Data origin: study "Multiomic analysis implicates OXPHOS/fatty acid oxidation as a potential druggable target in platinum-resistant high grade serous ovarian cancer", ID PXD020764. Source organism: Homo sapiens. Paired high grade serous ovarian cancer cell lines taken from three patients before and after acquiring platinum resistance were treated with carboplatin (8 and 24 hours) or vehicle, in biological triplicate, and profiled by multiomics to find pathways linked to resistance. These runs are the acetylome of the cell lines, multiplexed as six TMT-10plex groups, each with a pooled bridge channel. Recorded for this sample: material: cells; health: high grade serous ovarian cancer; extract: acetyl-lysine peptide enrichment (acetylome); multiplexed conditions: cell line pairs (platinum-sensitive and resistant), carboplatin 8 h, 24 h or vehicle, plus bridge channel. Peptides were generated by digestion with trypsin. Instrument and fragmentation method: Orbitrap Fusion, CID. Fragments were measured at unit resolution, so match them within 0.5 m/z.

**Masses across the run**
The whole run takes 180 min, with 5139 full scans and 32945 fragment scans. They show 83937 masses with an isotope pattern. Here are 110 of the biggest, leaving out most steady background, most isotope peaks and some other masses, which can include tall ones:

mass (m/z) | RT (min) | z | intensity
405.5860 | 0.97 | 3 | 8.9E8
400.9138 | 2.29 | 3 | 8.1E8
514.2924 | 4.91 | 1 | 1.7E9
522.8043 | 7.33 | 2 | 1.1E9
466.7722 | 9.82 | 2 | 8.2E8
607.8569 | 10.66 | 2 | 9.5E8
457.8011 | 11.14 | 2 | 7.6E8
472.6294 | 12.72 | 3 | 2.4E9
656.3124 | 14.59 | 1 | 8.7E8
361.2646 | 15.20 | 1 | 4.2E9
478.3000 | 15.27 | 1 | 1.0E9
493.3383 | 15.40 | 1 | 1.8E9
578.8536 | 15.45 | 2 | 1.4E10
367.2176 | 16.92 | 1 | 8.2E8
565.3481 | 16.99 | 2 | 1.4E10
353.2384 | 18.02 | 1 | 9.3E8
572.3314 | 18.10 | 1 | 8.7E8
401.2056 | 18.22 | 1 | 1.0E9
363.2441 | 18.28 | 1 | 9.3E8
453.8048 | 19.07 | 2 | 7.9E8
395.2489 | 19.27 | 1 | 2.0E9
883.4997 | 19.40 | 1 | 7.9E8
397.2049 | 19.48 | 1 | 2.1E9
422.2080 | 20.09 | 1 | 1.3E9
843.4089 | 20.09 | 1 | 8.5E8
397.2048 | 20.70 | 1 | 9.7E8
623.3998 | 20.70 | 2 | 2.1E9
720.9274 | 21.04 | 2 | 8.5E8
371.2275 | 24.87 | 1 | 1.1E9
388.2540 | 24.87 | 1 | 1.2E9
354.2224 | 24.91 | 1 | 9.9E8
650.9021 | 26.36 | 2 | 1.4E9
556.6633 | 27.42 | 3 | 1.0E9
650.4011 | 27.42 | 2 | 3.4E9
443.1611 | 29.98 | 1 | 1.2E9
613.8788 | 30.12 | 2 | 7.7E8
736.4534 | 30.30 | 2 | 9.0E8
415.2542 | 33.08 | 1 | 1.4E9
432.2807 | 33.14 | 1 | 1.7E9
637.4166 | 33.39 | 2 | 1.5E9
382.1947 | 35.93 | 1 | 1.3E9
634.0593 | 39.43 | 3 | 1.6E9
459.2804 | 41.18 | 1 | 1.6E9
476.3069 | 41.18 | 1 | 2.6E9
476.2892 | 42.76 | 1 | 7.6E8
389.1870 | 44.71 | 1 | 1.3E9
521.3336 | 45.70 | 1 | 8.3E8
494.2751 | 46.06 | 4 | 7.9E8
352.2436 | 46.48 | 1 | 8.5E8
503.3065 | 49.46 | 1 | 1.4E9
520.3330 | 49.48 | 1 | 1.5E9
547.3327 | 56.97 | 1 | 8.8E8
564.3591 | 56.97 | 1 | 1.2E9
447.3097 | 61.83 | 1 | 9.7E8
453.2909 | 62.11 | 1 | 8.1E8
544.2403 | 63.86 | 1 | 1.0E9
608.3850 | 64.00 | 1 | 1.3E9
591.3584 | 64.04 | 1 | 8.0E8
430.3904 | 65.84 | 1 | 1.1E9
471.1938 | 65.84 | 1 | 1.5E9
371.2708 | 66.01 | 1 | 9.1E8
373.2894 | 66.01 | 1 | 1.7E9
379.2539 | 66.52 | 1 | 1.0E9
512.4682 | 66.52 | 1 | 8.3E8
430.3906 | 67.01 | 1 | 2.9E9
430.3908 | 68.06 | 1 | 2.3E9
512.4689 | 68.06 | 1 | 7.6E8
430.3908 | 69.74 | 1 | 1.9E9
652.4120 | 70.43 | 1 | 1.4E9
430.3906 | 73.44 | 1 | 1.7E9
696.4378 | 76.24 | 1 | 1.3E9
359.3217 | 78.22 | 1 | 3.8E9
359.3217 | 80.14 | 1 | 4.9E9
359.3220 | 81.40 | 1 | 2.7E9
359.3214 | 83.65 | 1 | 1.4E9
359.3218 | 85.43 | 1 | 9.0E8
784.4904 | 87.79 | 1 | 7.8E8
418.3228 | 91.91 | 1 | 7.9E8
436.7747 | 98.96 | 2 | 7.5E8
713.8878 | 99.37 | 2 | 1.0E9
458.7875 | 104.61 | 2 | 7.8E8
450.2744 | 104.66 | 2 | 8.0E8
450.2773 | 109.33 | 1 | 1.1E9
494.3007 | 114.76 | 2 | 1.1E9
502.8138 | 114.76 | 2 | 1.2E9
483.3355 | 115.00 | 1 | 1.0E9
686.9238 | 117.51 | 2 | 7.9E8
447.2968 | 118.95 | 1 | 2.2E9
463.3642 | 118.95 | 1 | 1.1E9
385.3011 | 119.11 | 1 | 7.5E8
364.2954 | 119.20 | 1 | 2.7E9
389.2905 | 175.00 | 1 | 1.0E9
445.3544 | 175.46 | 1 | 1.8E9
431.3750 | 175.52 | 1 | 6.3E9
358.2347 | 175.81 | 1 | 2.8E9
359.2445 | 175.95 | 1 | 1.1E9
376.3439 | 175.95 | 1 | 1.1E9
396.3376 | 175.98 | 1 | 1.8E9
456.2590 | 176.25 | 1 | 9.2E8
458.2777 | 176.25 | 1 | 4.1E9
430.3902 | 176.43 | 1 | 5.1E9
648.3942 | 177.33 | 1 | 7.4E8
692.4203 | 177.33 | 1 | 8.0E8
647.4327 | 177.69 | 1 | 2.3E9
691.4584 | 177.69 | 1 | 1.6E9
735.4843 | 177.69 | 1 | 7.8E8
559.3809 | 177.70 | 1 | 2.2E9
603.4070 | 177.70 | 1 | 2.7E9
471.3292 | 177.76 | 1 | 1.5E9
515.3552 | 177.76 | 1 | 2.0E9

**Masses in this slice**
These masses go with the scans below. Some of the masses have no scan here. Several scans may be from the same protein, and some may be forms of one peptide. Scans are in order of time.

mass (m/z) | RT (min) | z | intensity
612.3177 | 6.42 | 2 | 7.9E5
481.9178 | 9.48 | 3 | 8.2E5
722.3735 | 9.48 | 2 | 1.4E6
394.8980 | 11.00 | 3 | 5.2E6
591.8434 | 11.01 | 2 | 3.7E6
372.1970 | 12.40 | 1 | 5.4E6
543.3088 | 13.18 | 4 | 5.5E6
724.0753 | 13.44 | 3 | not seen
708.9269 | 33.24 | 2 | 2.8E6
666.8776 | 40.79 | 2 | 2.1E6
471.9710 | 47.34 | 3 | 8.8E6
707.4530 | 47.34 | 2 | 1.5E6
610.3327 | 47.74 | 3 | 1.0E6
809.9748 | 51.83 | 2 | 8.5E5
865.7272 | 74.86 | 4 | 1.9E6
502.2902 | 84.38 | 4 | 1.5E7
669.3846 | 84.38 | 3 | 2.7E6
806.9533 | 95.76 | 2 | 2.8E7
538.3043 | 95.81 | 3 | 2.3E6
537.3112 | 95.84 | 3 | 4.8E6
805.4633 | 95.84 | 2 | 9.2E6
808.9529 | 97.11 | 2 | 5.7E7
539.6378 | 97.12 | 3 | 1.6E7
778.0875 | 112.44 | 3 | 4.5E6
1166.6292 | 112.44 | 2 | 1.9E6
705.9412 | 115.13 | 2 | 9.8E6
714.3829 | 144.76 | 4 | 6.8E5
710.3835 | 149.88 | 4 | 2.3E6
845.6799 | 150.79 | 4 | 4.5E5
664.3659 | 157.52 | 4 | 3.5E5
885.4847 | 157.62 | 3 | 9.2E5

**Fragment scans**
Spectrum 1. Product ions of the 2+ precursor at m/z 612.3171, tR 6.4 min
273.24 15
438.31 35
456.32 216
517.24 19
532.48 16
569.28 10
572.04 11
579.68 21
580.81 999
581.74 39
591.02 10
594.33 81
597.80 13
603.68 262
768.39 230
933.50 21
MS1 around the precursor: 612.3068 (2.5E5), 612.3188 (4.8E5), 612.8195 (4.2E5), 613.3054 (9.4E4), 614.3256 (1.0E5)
What each peak is: nothing assigned
First choice: no peptide assigned

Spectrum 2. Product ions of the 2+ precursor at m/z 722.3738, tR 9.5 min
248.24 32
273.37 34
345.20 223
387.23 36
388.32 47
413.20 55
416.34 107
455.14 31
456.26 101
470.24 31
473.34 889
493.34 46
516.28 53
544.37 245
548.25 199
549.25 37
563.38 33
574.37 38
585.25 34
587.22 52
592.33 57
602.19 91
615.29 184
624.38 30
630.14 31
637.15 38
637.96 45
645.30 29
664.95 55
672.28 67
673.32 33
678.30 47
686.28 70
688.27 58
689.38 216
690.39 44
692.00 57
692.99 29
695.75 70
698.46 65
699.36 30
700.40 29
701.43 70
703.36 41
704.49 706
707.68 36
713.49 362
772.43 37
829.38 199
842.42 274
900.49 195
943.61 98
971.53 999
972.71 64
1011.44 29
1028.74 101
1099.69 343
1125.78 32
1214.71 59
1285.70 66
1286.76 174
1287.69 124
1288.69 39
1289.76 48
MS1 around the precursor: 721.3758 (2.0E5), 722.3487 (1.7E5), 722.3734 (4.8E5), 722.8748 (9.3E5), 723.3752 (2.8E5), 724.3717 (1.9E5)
What each peak is: 473.34 = y5, 602.19 = y6 +E, 772.43 = y7 +K(ac), 829.38 = y8 +G, 900.49 = y9 +A, 1028.74 = y10 +Q, 1099.69 = y11 +A, 345.20 = b1 +(tmt)-D, 416.34 = b2 +A, 544.37 = b3 +Q, 615.29 = b4 +A, 672.28 = b5 +G, 842.42 = b6 +K(ac), 971.53 = b7 +E, 1125.78 = b9 +PG, 456.26 = y5-NH3, 585.25 = y6-NH3, 1011.44 = y10-NH3, 388.32 = a2, 516.28 = a3, 587.22 = a4, 943.61 = a7, 713.49 = parent-H2O^2, 673.32 = b5 iso1, 972.71 = b7 iso1
First choice: (tmt)-DAQAGK(ac)EPGGSR [firm, 99%]
From: Cellular tumor antigen p53 (TP53, P04637)

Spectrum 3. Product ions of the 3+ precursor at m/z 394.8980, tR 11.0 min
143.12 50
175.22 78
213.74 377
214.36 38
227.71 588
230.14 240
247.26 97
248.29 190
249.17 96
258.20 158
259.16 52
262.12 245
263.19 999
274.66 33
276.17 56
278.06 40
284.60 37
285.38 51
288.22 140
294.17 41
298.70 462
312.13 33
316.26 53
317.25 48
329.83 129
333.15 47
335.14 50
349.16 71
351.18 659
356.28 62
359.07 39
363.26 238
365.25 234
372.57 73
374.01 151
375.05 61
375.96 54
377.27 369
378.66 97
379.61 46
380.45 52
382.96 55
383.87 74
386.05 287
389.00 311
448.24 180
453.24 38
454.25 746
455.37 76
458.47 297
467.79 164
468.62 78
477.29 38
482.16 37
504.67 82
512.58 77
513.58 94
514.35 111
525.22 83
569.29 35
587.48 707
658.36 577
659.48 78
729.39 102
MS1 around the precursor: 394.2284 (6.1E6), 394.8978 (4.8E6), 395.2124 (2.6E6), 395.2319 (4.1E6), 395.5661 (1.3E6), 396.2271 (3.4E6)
What each peak is: 175.22 = y1 +R, 288.22 = y2 +L, 587.48 = y4 +EK(ac), 294.17 = y4^2, 658.36 = y5 +A, 329.83 = y5^2, 729.39 = y6 +A, 365.25 = y6^2, 454.25 = b2 +(tmt)-SH, 227.71 = b2^2, 525.22 = b3 +A, 263.19 = b3^2, 298.70 = b4^2 +A, 363.26 = b5^2 +E, 448.24 = b6^2 +K(ac), 504.67 = b7^2 +L, 389.00 = parent-H2O^3, 455.37 = b2 iso1, 659.48 = y5 iso1
First choice: (tmt)-SHAAEK(ac)LR [firm, 99%]
From: Nibrin (NBN, O60934)

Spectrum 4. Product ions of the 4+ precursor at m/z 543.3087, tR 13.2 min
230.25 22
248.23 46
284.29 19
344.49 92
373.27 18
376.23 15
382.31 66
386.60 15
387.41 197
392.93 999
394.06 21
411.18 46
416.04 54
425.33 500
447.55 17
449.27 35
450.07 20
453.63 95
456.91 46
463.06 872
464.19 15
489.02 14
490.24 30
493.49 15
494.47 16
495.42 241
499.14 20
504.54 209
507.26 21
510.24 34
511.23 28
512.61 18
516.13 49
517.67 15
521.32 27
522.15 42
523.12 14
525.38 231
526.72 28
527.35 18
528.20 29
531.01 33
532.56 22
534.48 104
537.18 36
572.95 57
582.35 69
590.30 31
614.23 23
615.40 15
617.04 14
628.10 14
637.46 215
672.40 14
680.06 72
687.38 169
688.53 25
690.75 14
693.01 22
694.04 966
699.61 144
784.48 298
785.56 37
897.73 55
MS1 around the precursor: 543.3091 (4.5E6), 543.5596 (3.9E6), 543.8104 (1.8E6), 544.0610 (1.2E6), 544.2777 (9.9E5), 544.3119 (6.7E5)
What each peak is: 590.30 = y5, 687.38 = y6 +P, 344.49 = y6^2, 784.48 = y7 +P, 392.93 = y7^2, 897.73 = y8 +L, 449.27 = y8^2, 582.35 = y10^2 +HE, 699.61 = y12^2 +PH, 387.41 = b3^2 +(tmt)-K(tmt)GE, 504.54 = b5^2 +PH, 637.46 = b7^2 +HE, 425.33 = b7^3, 694.04 = b8^2 +L, 463.06 = b8^3, 495.42 = b9^3 or b5-H2O^2, 688.53 = y6 iso1, 785.56 = y7 iso1
First choice: (tmt)-K(tmt)GEPHHELPPGSTK(ac)R [firm, 99%]
From: Cellular tumor antigen p53 (TP53, P04637)

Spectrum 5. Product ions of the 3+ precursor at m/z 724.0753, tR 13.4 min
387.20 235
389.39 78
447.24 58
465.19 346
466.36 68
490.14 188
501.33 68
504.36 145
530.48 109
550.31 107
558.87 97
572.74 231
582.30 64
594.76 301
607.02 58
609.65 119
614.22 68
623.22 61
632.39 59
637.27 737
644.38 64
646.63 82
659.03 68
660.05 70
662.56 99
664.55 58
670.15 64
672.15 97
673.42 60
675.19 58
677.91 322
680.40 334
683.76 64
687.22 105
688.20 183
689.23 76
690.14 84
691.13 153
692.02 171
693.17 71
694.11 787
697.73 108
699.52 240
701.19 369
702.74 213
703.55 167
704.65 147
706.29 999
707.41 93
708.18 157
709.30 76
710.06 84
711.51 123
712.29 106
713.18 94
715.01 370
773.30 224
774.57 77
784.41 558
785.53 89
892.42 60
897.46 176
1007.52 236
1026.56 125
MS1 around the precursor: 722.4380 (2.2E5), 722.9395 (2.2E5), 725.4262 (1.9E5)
Same neutral mass as scan 4, in a different charge state and at about the same time. The peaks in common include scan 4's b5^2, b7^2, b8^2, y6, y7, y8, y10^2 and y12^2.
What each peak is: 687.22 = y6, 784.41 = y7 +P, 897.46 = y8 +L, 1026.56 = y9 +E, 582.30 = y10^2 +H, 699.52 = y12^2 +PH, 644.38 = b2 +(tmt)-K(tmt)G, 773.30 = b3 +E, 387.20 = b3^2, 1007.52 = b5 +PH, 504.36 = b5^2, 572.74 = b6^2 +H, 637.27 = b7^2 +E, 694.11 = b8^2 +L, 785.53 = y7 iso1
First choice: (tmt)-K(tmt)GEPHHELPPGSTK(ac)R [firm, 99%]
From: Cellular tumor antigen p53 (TP53, P04637)

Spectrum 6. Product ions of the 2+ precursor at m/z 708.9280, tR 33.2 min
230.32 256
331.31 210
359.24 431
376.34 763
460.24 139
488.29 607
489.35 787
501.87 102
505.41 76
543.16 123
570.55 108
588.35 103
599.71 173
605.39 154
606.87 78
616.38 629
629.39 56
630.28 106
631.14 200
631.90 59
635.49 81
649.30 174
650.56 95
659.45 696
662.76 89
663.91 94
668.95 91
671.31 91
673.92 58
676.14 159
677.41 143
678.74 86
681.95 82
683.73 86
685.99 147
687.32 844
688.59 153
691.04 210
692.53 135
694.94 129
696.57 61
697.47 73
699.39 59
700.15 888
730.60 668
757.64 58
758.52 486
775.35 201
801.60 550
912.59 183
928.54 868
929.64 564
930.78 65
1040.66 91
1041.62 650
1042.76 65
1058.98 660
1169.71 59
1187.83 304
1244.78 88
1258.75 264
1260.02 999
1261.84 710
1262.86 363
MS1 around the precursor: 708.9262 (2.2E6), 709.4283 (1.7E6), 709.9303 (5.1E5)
What each peak is: 376.34 = y1 +K(tmt), 489.35 = y2 +L, 659.45 = y3 +K(ac), 730.60 = y4 +A, 801.60 = y5 +A, 929.64 = y6 +Q, 359.24 = b1 +(tmt)-E, 488.29 = b2 +E, 616.38 = b3 +Q, 687.32 = b4 +A, 758.52 = b5 +A, 928.54 = b6 +K(ac), 1041.62 = b7 +L, 912.59 = y6-NH3, 1040.66 = y7-H2O, 331.31 = a1, 460.24 = a2, 588.35 = a3, 700.15 = parent-H2O^2, 930.78 = y6 iso1, 1042.76 = b7 iso1
First choice: (tmt)-EEQAAK(ac)LK(tmt) [firm, 99%]
From: Ras-associated and pleckstrin homology domains-containing protein 1 (RAPH1, Q70E73)

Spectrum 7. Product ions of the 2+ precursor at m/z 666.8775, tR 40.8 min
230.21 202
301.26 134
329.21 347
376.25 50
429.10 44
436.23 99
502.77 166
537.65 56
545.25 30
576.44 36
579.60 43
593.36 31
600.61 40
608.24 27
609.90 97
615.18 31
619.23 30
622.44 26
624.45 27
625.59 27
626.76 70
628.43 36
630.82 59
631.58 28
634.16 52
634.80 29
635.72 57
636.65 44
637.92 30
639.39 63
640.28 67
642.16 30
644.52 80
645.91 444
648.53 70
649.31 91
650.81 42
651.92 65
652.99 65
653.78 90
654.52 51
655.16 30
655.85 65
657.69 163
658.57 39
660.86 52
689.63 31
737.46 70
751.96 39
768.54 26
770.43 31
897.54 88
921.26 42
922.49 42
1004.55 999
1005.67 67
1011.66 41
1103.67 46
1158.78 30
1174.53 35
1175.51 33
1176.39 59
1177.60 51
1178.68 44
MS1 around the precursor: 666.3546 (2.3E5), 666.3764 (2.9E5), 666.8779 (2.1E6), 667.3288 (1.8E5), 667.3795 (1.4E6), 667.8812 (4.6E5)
What each peak is: 436.23 = y3 +NFR, 737.46 = y6 +TAE, 1004.55 = y8 +PK(ac), 502.77 = y8^2, 329.21 = b1 +(tmt)-V, 768.54 = b5, 897.54 = b6 +E, 1011.66 = b7 +N, 1158.78 = b8 +F, 301.26 = a1, 657.69 = parent-H2O^2, 1005.67 = y8 iso1
First choice: (tmt)-VPK(ac)TAENFR [firm, 98%]
From: Peptidyl-prolyl cis-trans isomerase A (PPIA, P62937) (or a close relative)

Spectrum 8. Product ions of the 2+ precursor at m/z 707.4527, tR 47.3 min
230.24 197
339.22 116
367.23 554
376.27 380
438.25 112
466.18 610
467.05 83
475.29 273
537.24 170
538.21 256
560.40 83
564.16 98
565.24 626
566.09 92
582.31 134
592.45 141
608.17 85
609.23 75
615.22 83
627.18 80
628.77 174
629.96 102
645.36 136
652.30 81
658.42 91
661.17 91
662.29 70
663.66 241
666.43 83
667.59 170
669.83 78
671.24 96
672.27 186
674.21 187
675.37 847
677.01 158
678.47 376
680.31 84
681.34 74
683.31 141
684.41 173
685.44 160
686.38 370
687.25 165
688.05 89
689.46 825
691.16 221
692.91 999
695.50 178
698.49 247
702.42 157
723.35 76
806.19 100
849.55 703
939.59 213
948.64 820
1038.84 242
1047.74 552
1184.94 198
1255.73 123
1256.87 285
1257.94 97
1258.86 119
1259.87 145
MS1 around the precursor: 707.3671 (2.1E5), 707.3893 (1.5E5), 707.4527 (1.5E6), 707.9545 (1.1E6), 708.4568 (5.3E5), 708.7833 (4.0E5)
What each peak is: 376.27 = y1 +K(tmt), 475.29 = y2 +V, 645.36 = y3 +K(ac), 702.42 = y4 +G, 849.55 = y5 +F, 948.64 = y6 +V, 1047.74 = y7 +V, 367.23 = b1 +(tmt)-H, 466.18 = b2 +V, 565.24 = b3 +V, 939.59 = b6 +FGK(ac), 339.22 = a1, 438.25 = a2, 698.49 = parent-H2O^2, 467.05 = b2 iso1, 566.09 = b3 iso1
First choice: (tmt)-HVVFGK(ac)VK(tmt) [firm, 99%]
From: Peptidyl-prolyl cis-trans isomerase A (PPIA, P62937)

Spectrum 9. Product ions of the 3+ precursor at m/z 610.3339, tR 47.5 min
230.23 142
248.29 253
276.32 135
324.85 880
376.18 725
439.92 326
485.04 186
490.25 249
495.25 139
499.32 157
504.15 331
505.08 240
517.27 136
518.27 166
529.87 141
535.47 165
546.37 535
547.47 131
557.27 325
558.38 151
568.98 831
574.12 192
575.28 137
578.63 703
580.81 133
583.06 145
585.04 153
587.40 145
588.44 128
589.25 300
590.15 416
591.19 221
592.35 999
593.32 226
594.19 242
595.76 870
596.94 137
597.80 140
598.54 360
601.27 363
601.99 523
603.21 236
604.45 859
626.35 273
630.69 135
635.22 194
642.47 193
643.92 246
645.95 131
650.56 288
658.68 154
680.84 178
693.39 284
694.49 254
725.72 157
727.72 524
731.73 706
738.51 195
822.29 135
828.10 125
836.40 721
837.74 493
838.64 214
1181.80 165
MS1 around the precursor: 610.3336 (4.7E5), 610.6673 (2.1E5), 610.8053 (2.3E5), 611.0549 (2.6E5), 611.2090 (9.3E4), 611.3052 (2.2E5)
What each peak is: 376.18 = y1 +K(tmt), 546.37 = y2 +K(ac), 693.39 = y3 +F, 822.29 = y4 +E, 324.85 = b3^2 +(tmt)-RFD, 439.92 = b5^2 +TE, 504.15 = b6^2 +E, 568.98 = b7^2 +E, 642.47 = b8^2 +F, 727.72 = b9^2 +K(ac), 495.25 = b6-H2O^2, 604.45 = parent-H2O^3, 547.47 = y2 iso1
First choice: (tmt)-RFDTEEEFK(ac)K(tmt) [good, 95%]
From: Arginine--tRNA ligase, cytoplasmic (RARS1, P54136)

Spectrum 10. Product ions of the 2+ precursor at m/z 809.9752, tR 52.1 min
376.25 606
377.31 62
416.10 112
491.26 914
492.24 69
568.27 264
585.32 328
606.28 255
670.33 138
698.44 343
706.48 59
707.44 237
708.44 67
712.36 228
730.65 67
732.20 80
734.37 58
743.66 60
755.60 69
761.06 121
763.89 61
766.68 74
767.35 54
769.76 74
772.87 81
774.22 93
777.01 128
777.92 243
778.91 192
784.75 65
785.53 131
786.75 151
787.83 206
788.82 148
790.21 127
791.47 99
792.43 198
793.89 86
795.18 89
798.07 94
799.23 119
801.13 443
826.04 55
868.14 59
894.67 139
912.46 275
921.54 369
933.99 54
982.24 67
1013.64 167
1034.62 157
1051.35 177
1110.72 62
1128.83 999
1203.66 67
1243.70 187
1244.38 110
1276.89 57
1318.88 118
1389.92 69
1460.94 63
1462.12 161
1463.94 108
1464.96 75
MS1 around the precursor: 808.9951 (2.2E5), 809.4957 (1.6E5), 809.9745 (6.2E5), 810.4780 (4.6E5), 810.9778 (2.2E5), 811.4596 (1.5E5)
What each peak is: 376.25 = y1 +K(tmt), 491.26 = y2 +D, 1203.66 = y9, 1128.83 = b9, 1243.70 = b10 +D, 670.33 = b5-H2O, 1110.72 = b9-H2O, 801.13 = parent-H2O^2, 377.31 = y1 iso1, 492.24 = y2 iso1
First choice: (tmt)-VSGSQIVDIDK(tmt) [speculative, 10%]; or (tmt)-VQQLESELSK(tmt) [speculative, 10%]; or (tmt)-VSGSQIVIDDK(tmt) [speculative, 5%]
From: Gamma-aminobutyric acid receptor-associated protein-like 2 (GABARAPL2, P60520), if the peptide is right

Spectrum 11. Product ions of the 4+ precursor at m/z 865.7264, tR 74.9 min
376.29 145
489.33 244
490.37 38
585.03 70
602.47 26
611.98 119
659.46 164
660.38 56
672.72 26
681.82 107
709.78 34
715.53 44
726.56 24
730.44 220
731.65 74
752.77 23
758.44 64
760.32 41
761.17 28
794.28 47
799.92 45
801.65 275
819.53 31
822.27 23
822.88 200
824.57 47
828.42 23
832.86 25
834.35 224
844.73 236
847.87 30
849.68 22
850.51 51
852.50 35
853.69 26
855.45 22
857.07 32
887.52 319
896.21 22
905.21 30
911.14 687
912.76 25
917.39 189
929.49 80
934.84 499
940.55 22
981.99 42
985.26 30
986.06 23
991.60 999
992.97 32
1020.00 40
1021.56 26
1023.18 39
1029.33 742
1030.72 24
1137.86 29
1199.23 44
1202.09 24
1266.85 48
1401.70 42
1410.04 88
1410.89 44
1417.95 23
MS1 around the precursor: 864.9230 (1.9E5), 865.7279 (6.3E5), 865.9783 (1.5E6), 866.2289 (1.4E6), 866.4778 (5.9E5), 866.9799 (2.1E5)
Against scan 6, this peptide measures about 2043.04 Da heavier. Recurring here: that scan's y1, y2, y3, y4 and y6.
What each peak is: 376.29 = y1 +K(tmt), 489.33 = y2 +L, 659.46 = y3 +K(ac), 730.44 = y4 +A, 929.49 = y6 +QA, 940.55 = b6, 824.57 = b12^2, 917.39 = b14^2 +GQ, 611.98 = b14^3, 681.82 = b16^3 +PI, 887.52 = b21^3, 911.14 = b22^3 +A, 934.84 = b23^3 +A, 991.60 = b24^3 +K(ac), 1029.33 = b25^3 +L, 801.65 = y5 or b19^3, 844.73 = b20^3 or b13-NH3^2, 490.37 = y2 iso1, 660.38 = y3 iso1
First choice: (tmt)-VTRPQELDLTHQGQPITEEEQAAK(ac)LK(tmt) [firm, 99%]
From: Ras-associated and pleckstrin homology domains-containing protein 1 (RAPH1, Q70E73)

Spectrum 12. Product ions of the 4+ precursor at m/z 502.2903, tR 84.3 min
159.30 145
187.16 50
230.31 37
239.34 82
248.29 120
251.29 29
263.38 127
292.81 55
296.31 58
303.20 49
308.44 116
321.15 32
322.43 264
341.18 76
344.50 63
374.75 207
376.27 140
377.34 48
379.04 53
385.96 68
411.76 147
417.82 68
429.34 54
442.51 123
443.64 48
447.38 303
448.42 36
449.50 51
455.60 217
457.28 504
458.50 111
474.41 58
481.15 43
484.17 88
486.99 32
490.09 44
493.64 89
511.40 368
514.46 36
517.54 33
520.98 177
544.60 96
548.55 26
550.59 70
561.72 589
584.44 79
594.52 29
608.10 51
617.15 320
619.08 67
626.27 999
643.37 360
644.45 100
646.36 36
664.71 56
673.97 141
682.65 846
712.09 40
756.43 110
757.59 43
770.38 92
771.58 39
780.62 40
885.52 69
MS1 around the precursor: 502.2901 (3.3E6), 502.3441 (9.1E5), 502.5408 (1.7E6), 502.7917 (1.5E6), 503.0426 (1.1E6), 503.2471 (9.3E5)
What each peak is: 376.27 = y1 +K(tmt), 447.38 = y2 +A, 584.44 = y3 +H, 770.38 = y4 +W, 442.51 = y5^2 +I, 561.72 = y7^2 +TH, 374.75 = y7^3, 626.27 = y8^2 +E, 682.65 = y9^2 +L, 455.60 = y9^3, 457.28 = b2 +(tmt)-NI, 643.37 = b3 +W, 756.43 = b4 +L, 885.52 = b5 +E, 493.64 = b6^2 +T, 520.98 = b10^3, 544.60 = b11^3 +A, 377.34 = y1 iso1, 448.42 = y2 iso1, 644.45 = b3 iso1, 757.59 = b4 iso1, 771.58 = y4 iso1
First choice: (tmt)-NIWLETHIWHAK(tmt) [firm, 99%]
From: Ribonucleases P/MRP protein subunit POP1 (POP1, Q99575)

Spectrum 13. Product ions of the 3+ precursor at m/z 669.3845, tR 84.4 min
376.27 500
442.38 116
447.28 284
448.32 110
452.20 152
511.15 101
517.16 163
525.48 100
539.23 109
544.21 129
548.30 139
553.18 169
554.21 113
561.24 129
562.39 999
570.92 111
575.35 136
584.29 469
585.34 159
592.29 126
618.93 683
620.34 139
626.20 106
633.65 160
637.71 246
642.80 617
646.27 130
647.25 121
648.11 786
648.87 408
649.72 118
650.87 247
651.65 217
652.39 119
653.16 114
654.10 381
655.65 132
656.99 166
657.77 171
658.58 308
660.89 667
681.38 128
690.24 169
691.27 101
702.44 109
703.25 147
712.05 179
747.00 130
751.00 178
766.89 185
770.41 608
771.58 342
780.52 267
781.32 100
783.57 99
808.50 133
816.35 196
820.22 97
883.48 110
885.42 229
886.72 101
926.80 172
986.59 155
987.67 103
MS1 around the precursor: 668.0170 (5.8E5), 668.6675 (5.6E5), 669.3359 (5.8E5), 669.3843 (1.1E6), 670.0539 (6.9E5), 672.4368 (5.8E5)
The same neutral mass as scan 12, at another charge and at about the same time. Recurring here: that scan's b5, y1, y2, y3, y4 and y7^2.
What each peak is: 376.27 = y1 +K(tmt), 447.28 = y2 +A, 584.29 = y3 +H, 770.41 = y4 +W, 883.48 = y5 +I, 561.24 = y7^2 +TH, 885.42 = b5, 986.59 = b6 +T, 562.39 = b7^2 +H, 618.93 = b8^2 +I, 712.05 = b9^2 +W, 780.52 = b10^2 +H, 448.32 = y2 iso1, 585.34 = y3 iso1, 771.58 = y4 iso1, 987.67 = b6 iso1
First choice: (tmt)-NIWLETHIWHAK(tmt) [firm, 99%]
From: Ribonucleases P/MRP protein subunit POP1 (POP1, Q99575)

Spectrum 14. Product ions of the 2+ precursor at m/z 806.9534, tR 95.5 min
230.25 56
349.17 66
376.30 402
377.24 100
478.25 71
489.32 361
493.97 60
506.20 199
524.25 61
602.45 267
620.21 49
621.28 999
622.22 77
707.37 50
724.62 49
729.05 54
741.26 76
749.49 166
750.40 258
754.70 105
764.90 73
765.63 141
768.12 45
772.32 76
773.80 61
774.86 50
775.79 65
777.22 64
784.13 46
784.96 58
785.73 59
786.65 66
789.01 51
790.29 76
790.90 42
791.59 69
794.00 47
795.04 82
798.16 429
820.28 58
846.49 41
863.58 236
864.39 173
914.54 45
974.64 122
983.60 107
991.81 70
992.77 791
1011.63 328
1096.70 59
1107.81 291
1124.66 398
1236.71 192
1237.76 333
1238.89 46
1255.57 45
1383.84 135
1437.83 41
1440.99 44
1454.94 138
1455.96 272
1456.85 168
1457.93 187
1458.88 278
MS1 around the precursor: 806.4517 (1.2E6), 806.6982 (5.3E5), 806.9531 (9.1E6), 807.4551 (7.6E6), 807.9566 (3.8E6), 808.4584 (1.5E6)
What each peak is: 376.30 = y1 +K(tmt), 489.32 = y2 +L, 602.45 = y3 +I, 749.49 = y4 +F, 863.58 = y5 +N, 992.77 = y6 +E, 1107.81 = y7 +D, 1236.71 = y8 +E, 506.20 = b2 +(tmt)-FE, 621.28 = b3 +D, 750.40 = b4 +E, 1011.63 = b6 +NF, 1124.66 = b7 +I, 1237.76 = b8 +L, 974.64 = y6-H2O, 349.17 = a1, 478.25 = a2, 798.16 = parent-H2O^2, 622.22 = b3 iso1, 1238.89 = b8 iso1
First choice: (tmt)-FEDENFILK(tmt) [firm, 99%]
From: Peptidyl-prolyl cis-trans isomerase A (PPIA, P62937)

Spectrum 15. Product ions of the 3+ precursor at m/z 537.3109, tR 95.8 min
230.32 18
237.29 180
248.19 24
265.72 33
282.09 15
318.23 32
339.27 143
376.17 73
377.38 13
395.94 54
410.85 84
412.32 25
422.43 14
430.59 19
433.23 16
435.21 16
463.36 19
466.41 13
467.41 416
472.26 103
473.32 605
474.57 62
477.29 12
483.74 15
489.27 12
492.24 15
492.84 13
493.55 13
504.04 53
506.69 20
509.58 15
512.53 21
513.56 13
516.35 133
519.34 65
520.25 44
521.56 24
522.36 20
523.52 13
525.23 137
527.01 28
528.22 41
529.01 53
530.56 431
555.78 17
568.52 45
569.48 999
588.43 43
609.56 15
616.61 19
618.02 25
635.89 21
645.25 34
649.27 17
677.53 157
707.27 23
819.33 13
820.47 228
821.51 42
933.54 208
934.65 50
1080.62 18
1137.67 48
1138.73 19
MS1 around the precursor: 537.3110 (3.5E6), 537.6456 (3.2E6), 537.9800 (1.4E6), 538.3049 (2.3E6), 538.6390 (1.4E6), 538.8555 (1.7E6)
What each peak is: 376.17 = y1 +K(tmt), 473.32 = y2 +P, 237.29 = y2^2, 530.56 = y3 +G, 265.72 = y3^2, 677.53 = y4 +F, 339.27 = y4^2, 395.94 = y5^2 +L, 707.27 = b4, 820.47 = b5 +I, 410.85 = b5^2, 933.54 = b6 +L, 467.41 = b6^2, 1080.62 = b7 +F, 1137.67 = b8 +G, 569.48 = b8^2, 618.02 = b9^2 +P, 472.26 = y7-NH3^2 or y7-H2O^2, 821.51 = b5 iso1, 934.65 = b6 iso1, 1138.73 = b8 iso1
First choice: (tmt)-PC(cam)YGILFGPK(tmt) [firm, 99%]
From: Cysteine-rich protein 2 (CRIP2, P52943)

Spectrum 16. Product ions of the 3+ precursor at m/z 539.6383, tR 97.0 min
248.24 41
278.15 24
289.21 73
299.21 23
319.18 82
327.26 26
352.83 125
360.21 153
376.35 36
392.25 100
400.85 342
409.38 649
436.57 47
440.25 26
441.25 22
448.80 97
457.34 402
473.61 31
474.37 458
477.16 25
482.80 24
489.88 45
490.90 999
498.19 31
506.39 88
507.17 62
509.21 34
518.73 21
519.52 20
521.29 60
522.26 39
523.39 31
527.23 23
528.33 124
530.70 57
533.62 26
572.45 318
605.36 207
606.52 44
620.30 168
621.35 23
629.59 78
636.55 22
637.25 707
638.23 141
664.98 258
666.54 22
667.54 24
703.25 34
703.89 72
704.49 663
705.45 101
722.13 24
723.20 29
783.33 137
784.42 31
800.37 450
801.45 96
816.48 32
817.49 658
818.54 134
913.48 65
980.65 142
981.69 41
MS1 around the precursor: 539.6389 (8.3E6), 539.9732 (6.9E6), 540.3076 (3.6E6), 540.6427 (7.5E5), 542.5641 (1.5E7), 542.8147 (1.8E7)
What each peak is: 289.21 = y2 +NR, 360.21 = y3 +A, 474.37 = y4 +N, 637.25 = y5 +Y, 319.18 = y5^2, 800.37 = y6 +Y, 400.85 = y6^2, 913.48 = y7 +L, 457.34 = y7^2, 506.39 = b2 +(tmt)-YL, 605.36 = b3 +V, 704.49 = b4 +V, 352.83 = b4^2, 817.49 = b5 +L, 409.38 = b5^2, 980.65 = b6 +Y, 490.90 = b6^2, 572.45 = b7^2 +Y, 664.98 = b9^2 +NA, 783.33 = y6-NH3, 620.30 = y5-NH3 or b8-H2O^2, 606.52 = b3 iso1, 638.23 = y5 iso1, 705.45 = b4 iso1, 784.42 = y6-NH3 iso1, 801.45 = y6 iso1, 818.54 = b5 iso1, 981.69 = b6 iso1
First choice: (tmt)-YLVVLYYNANR [firm, 99%]
From: Splicing factor 3B subunit 6 (SF3B6, Q9Y3B4)

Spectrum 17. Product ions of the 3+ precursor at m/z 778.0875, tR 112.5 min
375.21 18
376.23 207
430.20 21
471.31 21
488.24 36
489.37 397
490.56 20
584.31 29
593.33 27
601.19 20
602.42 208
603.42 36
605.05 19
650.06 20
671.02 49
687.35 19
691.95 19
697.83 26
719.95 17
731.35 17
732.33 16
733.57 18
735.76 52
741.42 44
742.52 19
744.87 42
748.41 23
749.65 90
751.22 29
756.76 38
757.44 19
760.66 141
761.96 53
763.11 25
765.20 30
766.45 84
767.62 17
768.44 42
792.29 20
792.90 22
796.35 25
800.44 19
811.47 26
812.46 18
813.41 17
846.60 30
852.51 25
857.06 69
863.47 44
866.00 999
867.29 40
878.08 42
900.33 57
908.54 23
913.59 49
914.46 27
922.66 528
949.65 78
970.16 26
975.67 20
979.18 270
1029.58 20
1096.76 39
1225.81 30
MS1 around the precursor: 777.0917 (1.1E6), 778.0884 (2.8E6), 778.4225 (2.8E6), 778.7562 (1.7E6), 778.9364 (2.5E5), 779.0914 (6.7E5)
Against scan 14, the neutral mass is about 719.35 Da heavier. Recurring here: that scan's y1, y2, y3, y4 and y5. Shifted by that mass: scan 14's b2 to 1225.81 (b8 here).
What each peak is: 376.23 = y1 +K(tmt), 489.37 = y2 +L, 602.42 = y3 +I, 749.65 = y4 +F, 863.47 = y5 +N, 430.20 = b2 +(tmt)-SI, 593.33 = b3 +Y, 949.65 = b6 +GEK(ac), 1096.76 = b7 +F, 1225.81 = b8 +E, 671.02 = b9^2 +D, 866.00 = b12^2 +ENF, 922.66 = b13^2 +I, 979.18 = b14^2 +L, 846.60 = y5-NH3, 490.56 = y2 iso1, 603.42 = y3 iso1
First choice: (tmt)-SIYGEK(ac)FEDENFILK(tmt) [firm, 99%]
From: Peptidyl-prolyl cis-trans isomerase A (PPIA, P62937)

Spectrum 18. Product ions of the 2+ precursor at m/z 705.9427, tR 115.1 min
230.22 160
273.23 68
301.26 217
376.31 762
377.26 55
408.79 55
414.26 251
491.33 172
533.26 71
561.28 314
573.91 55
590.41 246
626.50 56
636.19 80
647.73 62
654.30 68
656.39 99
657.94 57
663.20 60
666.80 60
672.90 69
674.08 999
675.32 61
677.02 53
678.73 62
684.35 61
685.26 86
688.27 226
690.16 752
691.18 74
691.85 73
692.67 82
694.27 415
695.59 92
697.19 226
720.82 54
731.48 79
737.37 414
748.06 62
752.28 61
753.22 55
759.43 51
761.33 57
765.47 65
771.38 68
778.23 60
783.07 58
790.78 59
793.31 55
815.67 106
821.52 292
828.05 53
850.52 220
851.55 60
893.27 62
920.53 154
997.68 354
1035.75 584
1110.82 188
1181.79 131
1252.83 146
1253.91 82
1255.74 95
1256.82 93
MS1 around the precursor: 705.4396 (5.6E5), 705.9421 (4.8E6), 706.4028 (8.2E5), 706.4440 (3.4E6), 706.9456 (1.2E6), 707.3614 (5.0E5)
What each peak is: 376.31 = y1 +K(tmt), 491.33 = y2 +D, 590.41 = y3 +V, 737.37 = y4 +F, 850.52 = y5 +L, 997.68 = y6 +F, 1110.82 = y7 +I, 301.26 = b1 +(tmt)-A, 414.26 = b2 +I, 561.28 = b3 +F, 821.52 = b5 +LF, 920.53 = b6 +V, 1035.75 = b7 +D, 656.39 = b4-H2O, 273.23 = a1, 533.26 = a3, 697.19 = parent-H2O^2, 377.26 = y1 iso1, 851.55 = y5 iso1
First choice: (tmt)-AIFLFVDK(tmt) [firm, 99%]
From: Gamma-aminobutyric acid receptor-associated protein-like 2 (GABARAPL2, P60520)

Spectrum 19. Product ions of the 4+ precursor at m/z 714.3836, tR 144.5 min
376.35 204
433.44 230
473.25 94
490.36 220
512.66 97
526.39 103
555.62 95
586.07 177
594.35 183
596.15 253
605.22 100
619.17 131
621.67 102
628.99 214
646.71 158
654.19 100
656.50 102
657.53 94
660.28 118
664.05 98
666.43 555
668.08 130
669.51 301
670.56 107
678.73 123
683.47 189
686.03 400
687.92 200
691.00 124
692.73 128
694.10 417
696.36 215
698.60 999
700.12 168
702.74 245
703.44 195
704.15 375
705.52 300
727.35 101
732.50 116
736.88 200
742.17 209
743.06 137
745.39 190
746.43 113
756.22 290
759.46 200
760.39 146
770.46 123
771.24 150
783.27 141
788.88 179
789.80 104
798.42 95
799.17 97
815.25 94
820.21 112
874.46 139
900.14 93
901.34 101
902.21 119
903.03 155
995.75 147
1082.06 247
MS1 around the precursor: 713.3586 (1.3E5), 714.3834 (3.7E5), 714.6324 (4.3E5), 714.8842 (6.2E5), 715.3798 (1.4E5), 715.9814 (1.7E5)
What each peak is: 376.35 = y1 +K(tmt), 619.17 = y3 +QD, 732.50 = y4 +L, 686.03 = y10^2, 759.46 = y11^2 +F, 995.75 = y15^2, 594.35 = b3 +(tmt)-LNH, 433.44 = b6^2 +VGD, 526.39 = b7^2 +W, 669.51 = b10^2 +GTQ, 473.25 = y2-H2O
First choice: (tmt)-LNHVGDWGTQFGM(ox)LIAHLQDK(tmt) [firm, 99%]
From: Arginine--tRNA ligase, cytoplasmic (RARS1, P54136)

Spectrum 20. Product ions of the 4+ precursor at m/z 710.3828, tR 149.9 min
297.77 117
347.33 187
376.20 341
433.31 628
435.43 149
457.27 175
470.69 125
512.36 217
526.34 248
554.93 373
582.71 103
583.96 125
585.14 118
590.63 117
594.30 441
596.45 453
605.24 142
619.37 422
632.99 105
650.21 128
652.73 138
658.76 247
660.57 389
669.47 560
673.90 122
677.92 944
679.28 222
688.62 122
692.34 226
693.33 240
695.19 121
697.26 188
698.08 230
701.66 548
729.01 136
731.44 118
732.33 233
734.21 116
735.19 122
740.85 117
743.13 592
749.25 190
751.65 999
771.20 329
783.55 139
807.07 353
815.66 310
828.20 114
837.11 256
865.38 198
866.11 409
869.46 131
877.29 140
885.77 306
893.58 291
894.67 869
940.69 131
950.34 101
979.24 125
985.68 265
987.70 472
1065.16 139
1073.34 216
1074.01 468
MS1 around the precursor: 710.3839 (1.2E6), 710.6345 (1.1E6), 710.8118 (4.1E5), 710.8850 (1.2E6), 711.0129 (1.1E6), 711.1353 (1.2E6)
Against scan 19, the neutral mass is about 16.00 Da lighter. Shared peaks include scan 19's b3, b6^2, b7^2, b10^2, y1, y3 and y4. Moved by the same mass, divided by the ion's charge: that scan's y10^2 to 677.92, y11^2 to 751.65, y15^2 to 987.70.
What each peak is: 376.20 = y1 +K(tmt), 619.37 = y3 +QD, 732.33 = y4 +L, 869.46 = y5 +H, 435.43 = y5^2, 940.69 = y6 +A, 583.96 = y8^2 +LI, 677.92 = y10^2 +GM, 751.65 = y11^2 +F, 815.66 = y12^2 +Q, 866.11 = y13^2 +T, 894.67 = y14^2 +G, 987.70 = y15^2 +W, 1074.01 = y17^2 +GD, 749.25 = y18^3 +V, 457.27 = b2 +(tmt)-LN, 594.30 = b3 +H, 297.77 = b3^2, 693.33 = b4 +V, 347.33 = b4^2, 865.38 = b6 +GD, 433.31 = b6^2, 526.34 = b7^2 +W, 554.93 = b8^2 +G, 605.24 = b9^2 +T, 669.47 = b10^2 +Q, 743.13 = b11^2 +F, 771.20 = b12^2 +G, 837.11 = b13^2 +M, 893.58 = b14^2 +L, 950.34 = b15^2 +I, 985.68 = b16^2 +A
First choice: (tmt)-LNHVGDWGTQFGMLIAHLQDK(tmt) [firm, 99%]
From: Arginine--tRNA ligase, cytoplasmic (RARS1, P54136)

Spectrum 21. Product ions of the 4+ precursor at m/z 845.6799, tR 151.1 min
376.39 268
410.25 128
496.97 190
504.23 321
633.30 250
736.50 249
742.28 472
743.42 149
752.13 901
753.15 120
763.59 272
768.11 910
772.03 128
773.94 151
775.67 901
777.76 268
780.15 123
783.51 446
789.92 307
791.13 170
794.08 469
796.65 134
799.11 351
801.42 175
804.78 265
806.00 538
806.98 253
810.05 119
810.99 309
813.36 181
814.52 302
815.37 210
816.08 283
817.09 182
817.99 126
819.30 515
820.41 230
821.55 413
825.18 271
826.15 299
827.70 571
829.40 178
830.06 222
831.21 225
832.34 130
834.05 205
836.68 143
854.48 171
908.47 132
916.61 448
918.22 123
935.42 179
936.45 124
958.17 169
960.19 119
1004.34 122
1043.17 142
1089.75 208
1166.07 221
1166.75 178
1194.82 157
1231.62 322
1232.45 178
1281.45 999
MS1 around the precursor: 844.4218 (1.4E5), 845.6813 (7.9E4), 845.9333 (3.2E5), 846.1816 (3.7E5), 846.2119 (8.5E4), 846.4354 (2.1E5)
What each peak is: 376.39 = y1 +K(tmt), 504.23 = y2 +Q, 633.30 = y3 +E, 819.30 = y4 +W, 410.25 = y4^2, 1194.82 = y17^2, 935.42 = b6, 1166.07 = b18^2, 1231.62 = b19^2 +M, 1281.45 = b20^2 +V, 801.42 = y4-H2O, 1089.75 = y15^2 or b8, 820.41 = y4 iso1, 936.45 = b6 iso1
First choice: (tmt)-SYILTQGPLPNTC(cam)GHFWEMVWEQK(tmt) [good, 90%]
From: Tyrosine-protein phosphatase non-receptor type 1 (PTPN1, P18031)

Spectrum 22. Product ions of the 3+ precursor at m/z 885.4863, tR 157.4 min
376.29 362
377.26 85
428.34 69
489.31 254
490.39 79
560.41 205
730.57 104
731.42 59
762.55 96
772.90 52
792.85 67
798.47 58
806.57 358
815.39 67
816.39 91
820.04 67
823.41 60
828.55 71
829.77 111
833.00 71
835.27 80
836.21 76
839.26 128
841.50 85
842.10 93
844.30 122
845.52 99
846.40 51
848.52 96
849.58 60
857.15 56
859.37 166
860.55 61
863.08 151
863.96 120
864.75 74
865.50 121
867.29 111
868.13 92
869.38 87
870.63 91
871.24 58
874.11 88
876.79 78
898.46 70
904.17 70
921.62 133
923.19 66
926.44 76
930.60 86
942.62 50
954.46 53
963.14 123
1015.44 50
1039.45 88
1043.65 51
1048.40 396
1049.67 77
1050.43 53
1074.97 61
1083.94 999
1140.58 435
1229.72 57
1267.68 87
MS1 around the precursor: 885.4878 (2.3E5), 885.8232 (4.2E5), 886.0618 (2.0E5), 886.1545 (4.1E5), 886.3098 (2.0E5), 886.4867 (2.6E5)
What each peak is: 376.29 = y1 +K(tmt), 489.31 = y2 +L, 560.41 = y3 +A, 730.57 = y4 +K(ac), 859.37 = y5 +E, 930.60 = y6 +A, 1043.65 = y7 +I, 921.62 = b7, 1049.67 = b8 +Q, 1267.68 = b10 +FA, 806.57 = b13^2 +SQE, 863.08 = b14^2 +I, 898.46 = b15^2 +A, 963.14 = b16^2 +E, 1048.40 = b17^2 +K(ac), 1083.94 = b18^2 +A, 1140.58 = b19^2 +L, 841.50 = y5-H2O, 377.26 = y1 iso1, 490.39 = y2 iso1, 731.42 = y4 iso1, 860.55 = y5 iso1
First choice: (tmt)-STGEAFVQFASQEIAEK(ac)ALK(tmt) [firm, 99%]
From: Heterogeneous nuclear ribonucleoprotein H (HNRNPH1, P31943) (or a close relative)

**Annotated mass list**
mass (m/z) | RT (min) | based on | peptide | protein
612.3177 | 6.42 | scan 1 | no label | -
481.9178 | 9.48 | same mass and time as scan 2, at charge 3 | (tmt)-DAQAGK(ac)EPGGSR | TP53
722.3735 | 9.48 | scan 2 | (tmt)-DAQAGK(ac)EPGGSR | TP53
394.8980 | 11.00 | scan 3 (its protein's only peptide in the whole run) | (tmt)-SHAAEK(ac)LR | NBN (rests on one peptide)
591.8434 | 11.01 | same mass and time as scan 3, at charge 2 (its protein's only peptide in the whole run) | (tmt)-SHAAEK(ac)LR | NBN (rests on one peptide)
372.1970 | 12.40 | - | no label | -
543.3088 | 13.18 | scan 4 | (tmt)-K(tmt)GEPHHELPPGSTK(ac)R | TP53
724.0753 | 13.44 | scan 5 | (tmt)-K(tmt)GEPHHELPPGSTK(ac)R | TP53
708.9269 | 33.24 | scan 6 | (tmt)-EEQAAK(ac)LK(tmt) | RAPH1
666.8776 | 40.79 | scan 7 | (tmt)-VPK(ac)TAENFR | PPIA (or a close relative)
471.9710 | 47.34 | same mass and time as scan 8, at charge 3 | (tmt)-HVVFGK(ac)VK(tmt) | PPIA
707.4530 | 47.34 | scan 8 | (tmt)-HVVFGK(ac)VK(tmt) | PPIA
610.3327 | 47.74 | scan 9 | (tmt)-RFDTEEEFK(ac)K(tmt) | RARS1
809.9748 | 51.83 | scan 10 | (tmt)-VSGSQIVDIDK(tmt) (only a guess) | GABARAPL2, if the peptide is right
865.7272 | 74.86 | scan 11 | (tmt)-VTRPQELDLTHQGQPITEEEQAAK(ac)LK(tmt) | RAPH1
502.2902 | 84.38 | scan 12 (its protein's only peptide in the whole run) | (tmt)-NIWLETHIWHAK(tmt) | POP1 (rests on one peptide)
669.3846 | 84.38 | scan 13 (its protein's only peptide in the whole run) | (tmt)-NIWLETHIWHAK(tmt) | POP1 (rests on one peptide)
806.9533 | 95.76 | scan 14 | (tmt)-FEDENFILK(tmt) | PPIA
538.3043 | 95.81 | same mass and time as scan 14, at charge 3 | (tmt)-FEDENFILK(tmt) | PPIA
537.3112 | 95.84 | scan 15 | (tmt)-PC(cam)YGILFGPK(tmt) | CRIP2
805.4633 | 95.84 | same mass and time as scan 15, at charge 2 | (tmt)-PC(cam)YGILFGPK(tmt) | CRIP2
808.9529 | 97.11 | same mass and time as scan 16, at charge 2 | (tmt)-YLVVLYYNANR | SF3B6
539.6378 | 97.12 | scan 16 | (tmt)-YLVVLYYNANR | SF3B6
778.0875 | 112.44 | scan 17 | (tmt)-SIYGEK(ac)FEDENFILK(tmt) | PPIA
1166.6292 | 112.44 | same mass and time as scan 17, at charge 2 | (tmt)-SIYGEK(ac)FEDENFILK(tmt) | PPIA
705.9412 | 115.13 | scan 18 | (tmt)-AIFLFVDK(tmt) | GABARAPL2
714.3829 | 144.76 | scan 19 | (tmt)-LNHVGDWGTQFGM(ox)LIAHLQDK(tmt) | RARS1
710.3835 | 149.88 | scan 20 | (tmt)-LNHVGDWGTQFGMLIAHLQDK(tmt) | RARS1
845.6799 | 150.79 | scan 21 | (tmt)-SYILTQGPLPNTC(cam)GHFWEMVWEQK(tmt) | PTPN1
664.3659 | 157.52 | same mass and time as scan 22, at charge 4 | (tmt)-STGEAFVQFASQEIAEK(ac)ALK(tmt) | HNRNPH1 (or a close relative)
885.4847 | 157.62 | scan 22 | (tmt)-STGEAFVQFASQEIAEK(ac)ALK(tmt) | HNRNPH1 (or a close relative)

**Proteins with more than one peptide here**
- Scans 2, 4 and 5: 2 peptides of Cellular tumor antigen p53 (TP53, P04637). These scans cover residues 292-306 and 352-363 of its 393 residues.
- Scans 6 and 11: 2 peptides of Ras-associated and pleckstrin homology domains-containing protein 1 (RAPH1, Q70E73). These scans cover residues 227-252 of its 1250 residues.
- Scans 7, 8, 14 and 17: 4 peptides of Peptidyl-prolyl cis-trans isomerase A (PPIA, P62937). These scans cover residues 29-37, 77-91 and 126-133 of its 165 residues. 1 of the peptides could also come from a close relative.
- Scans 9, 19 and 20: 2 peptides of Arginine--tRNA ligase, cytoplasmic (RARS1, P54136). These scans cover residues 235-255 and 279-288 of its 660 residues.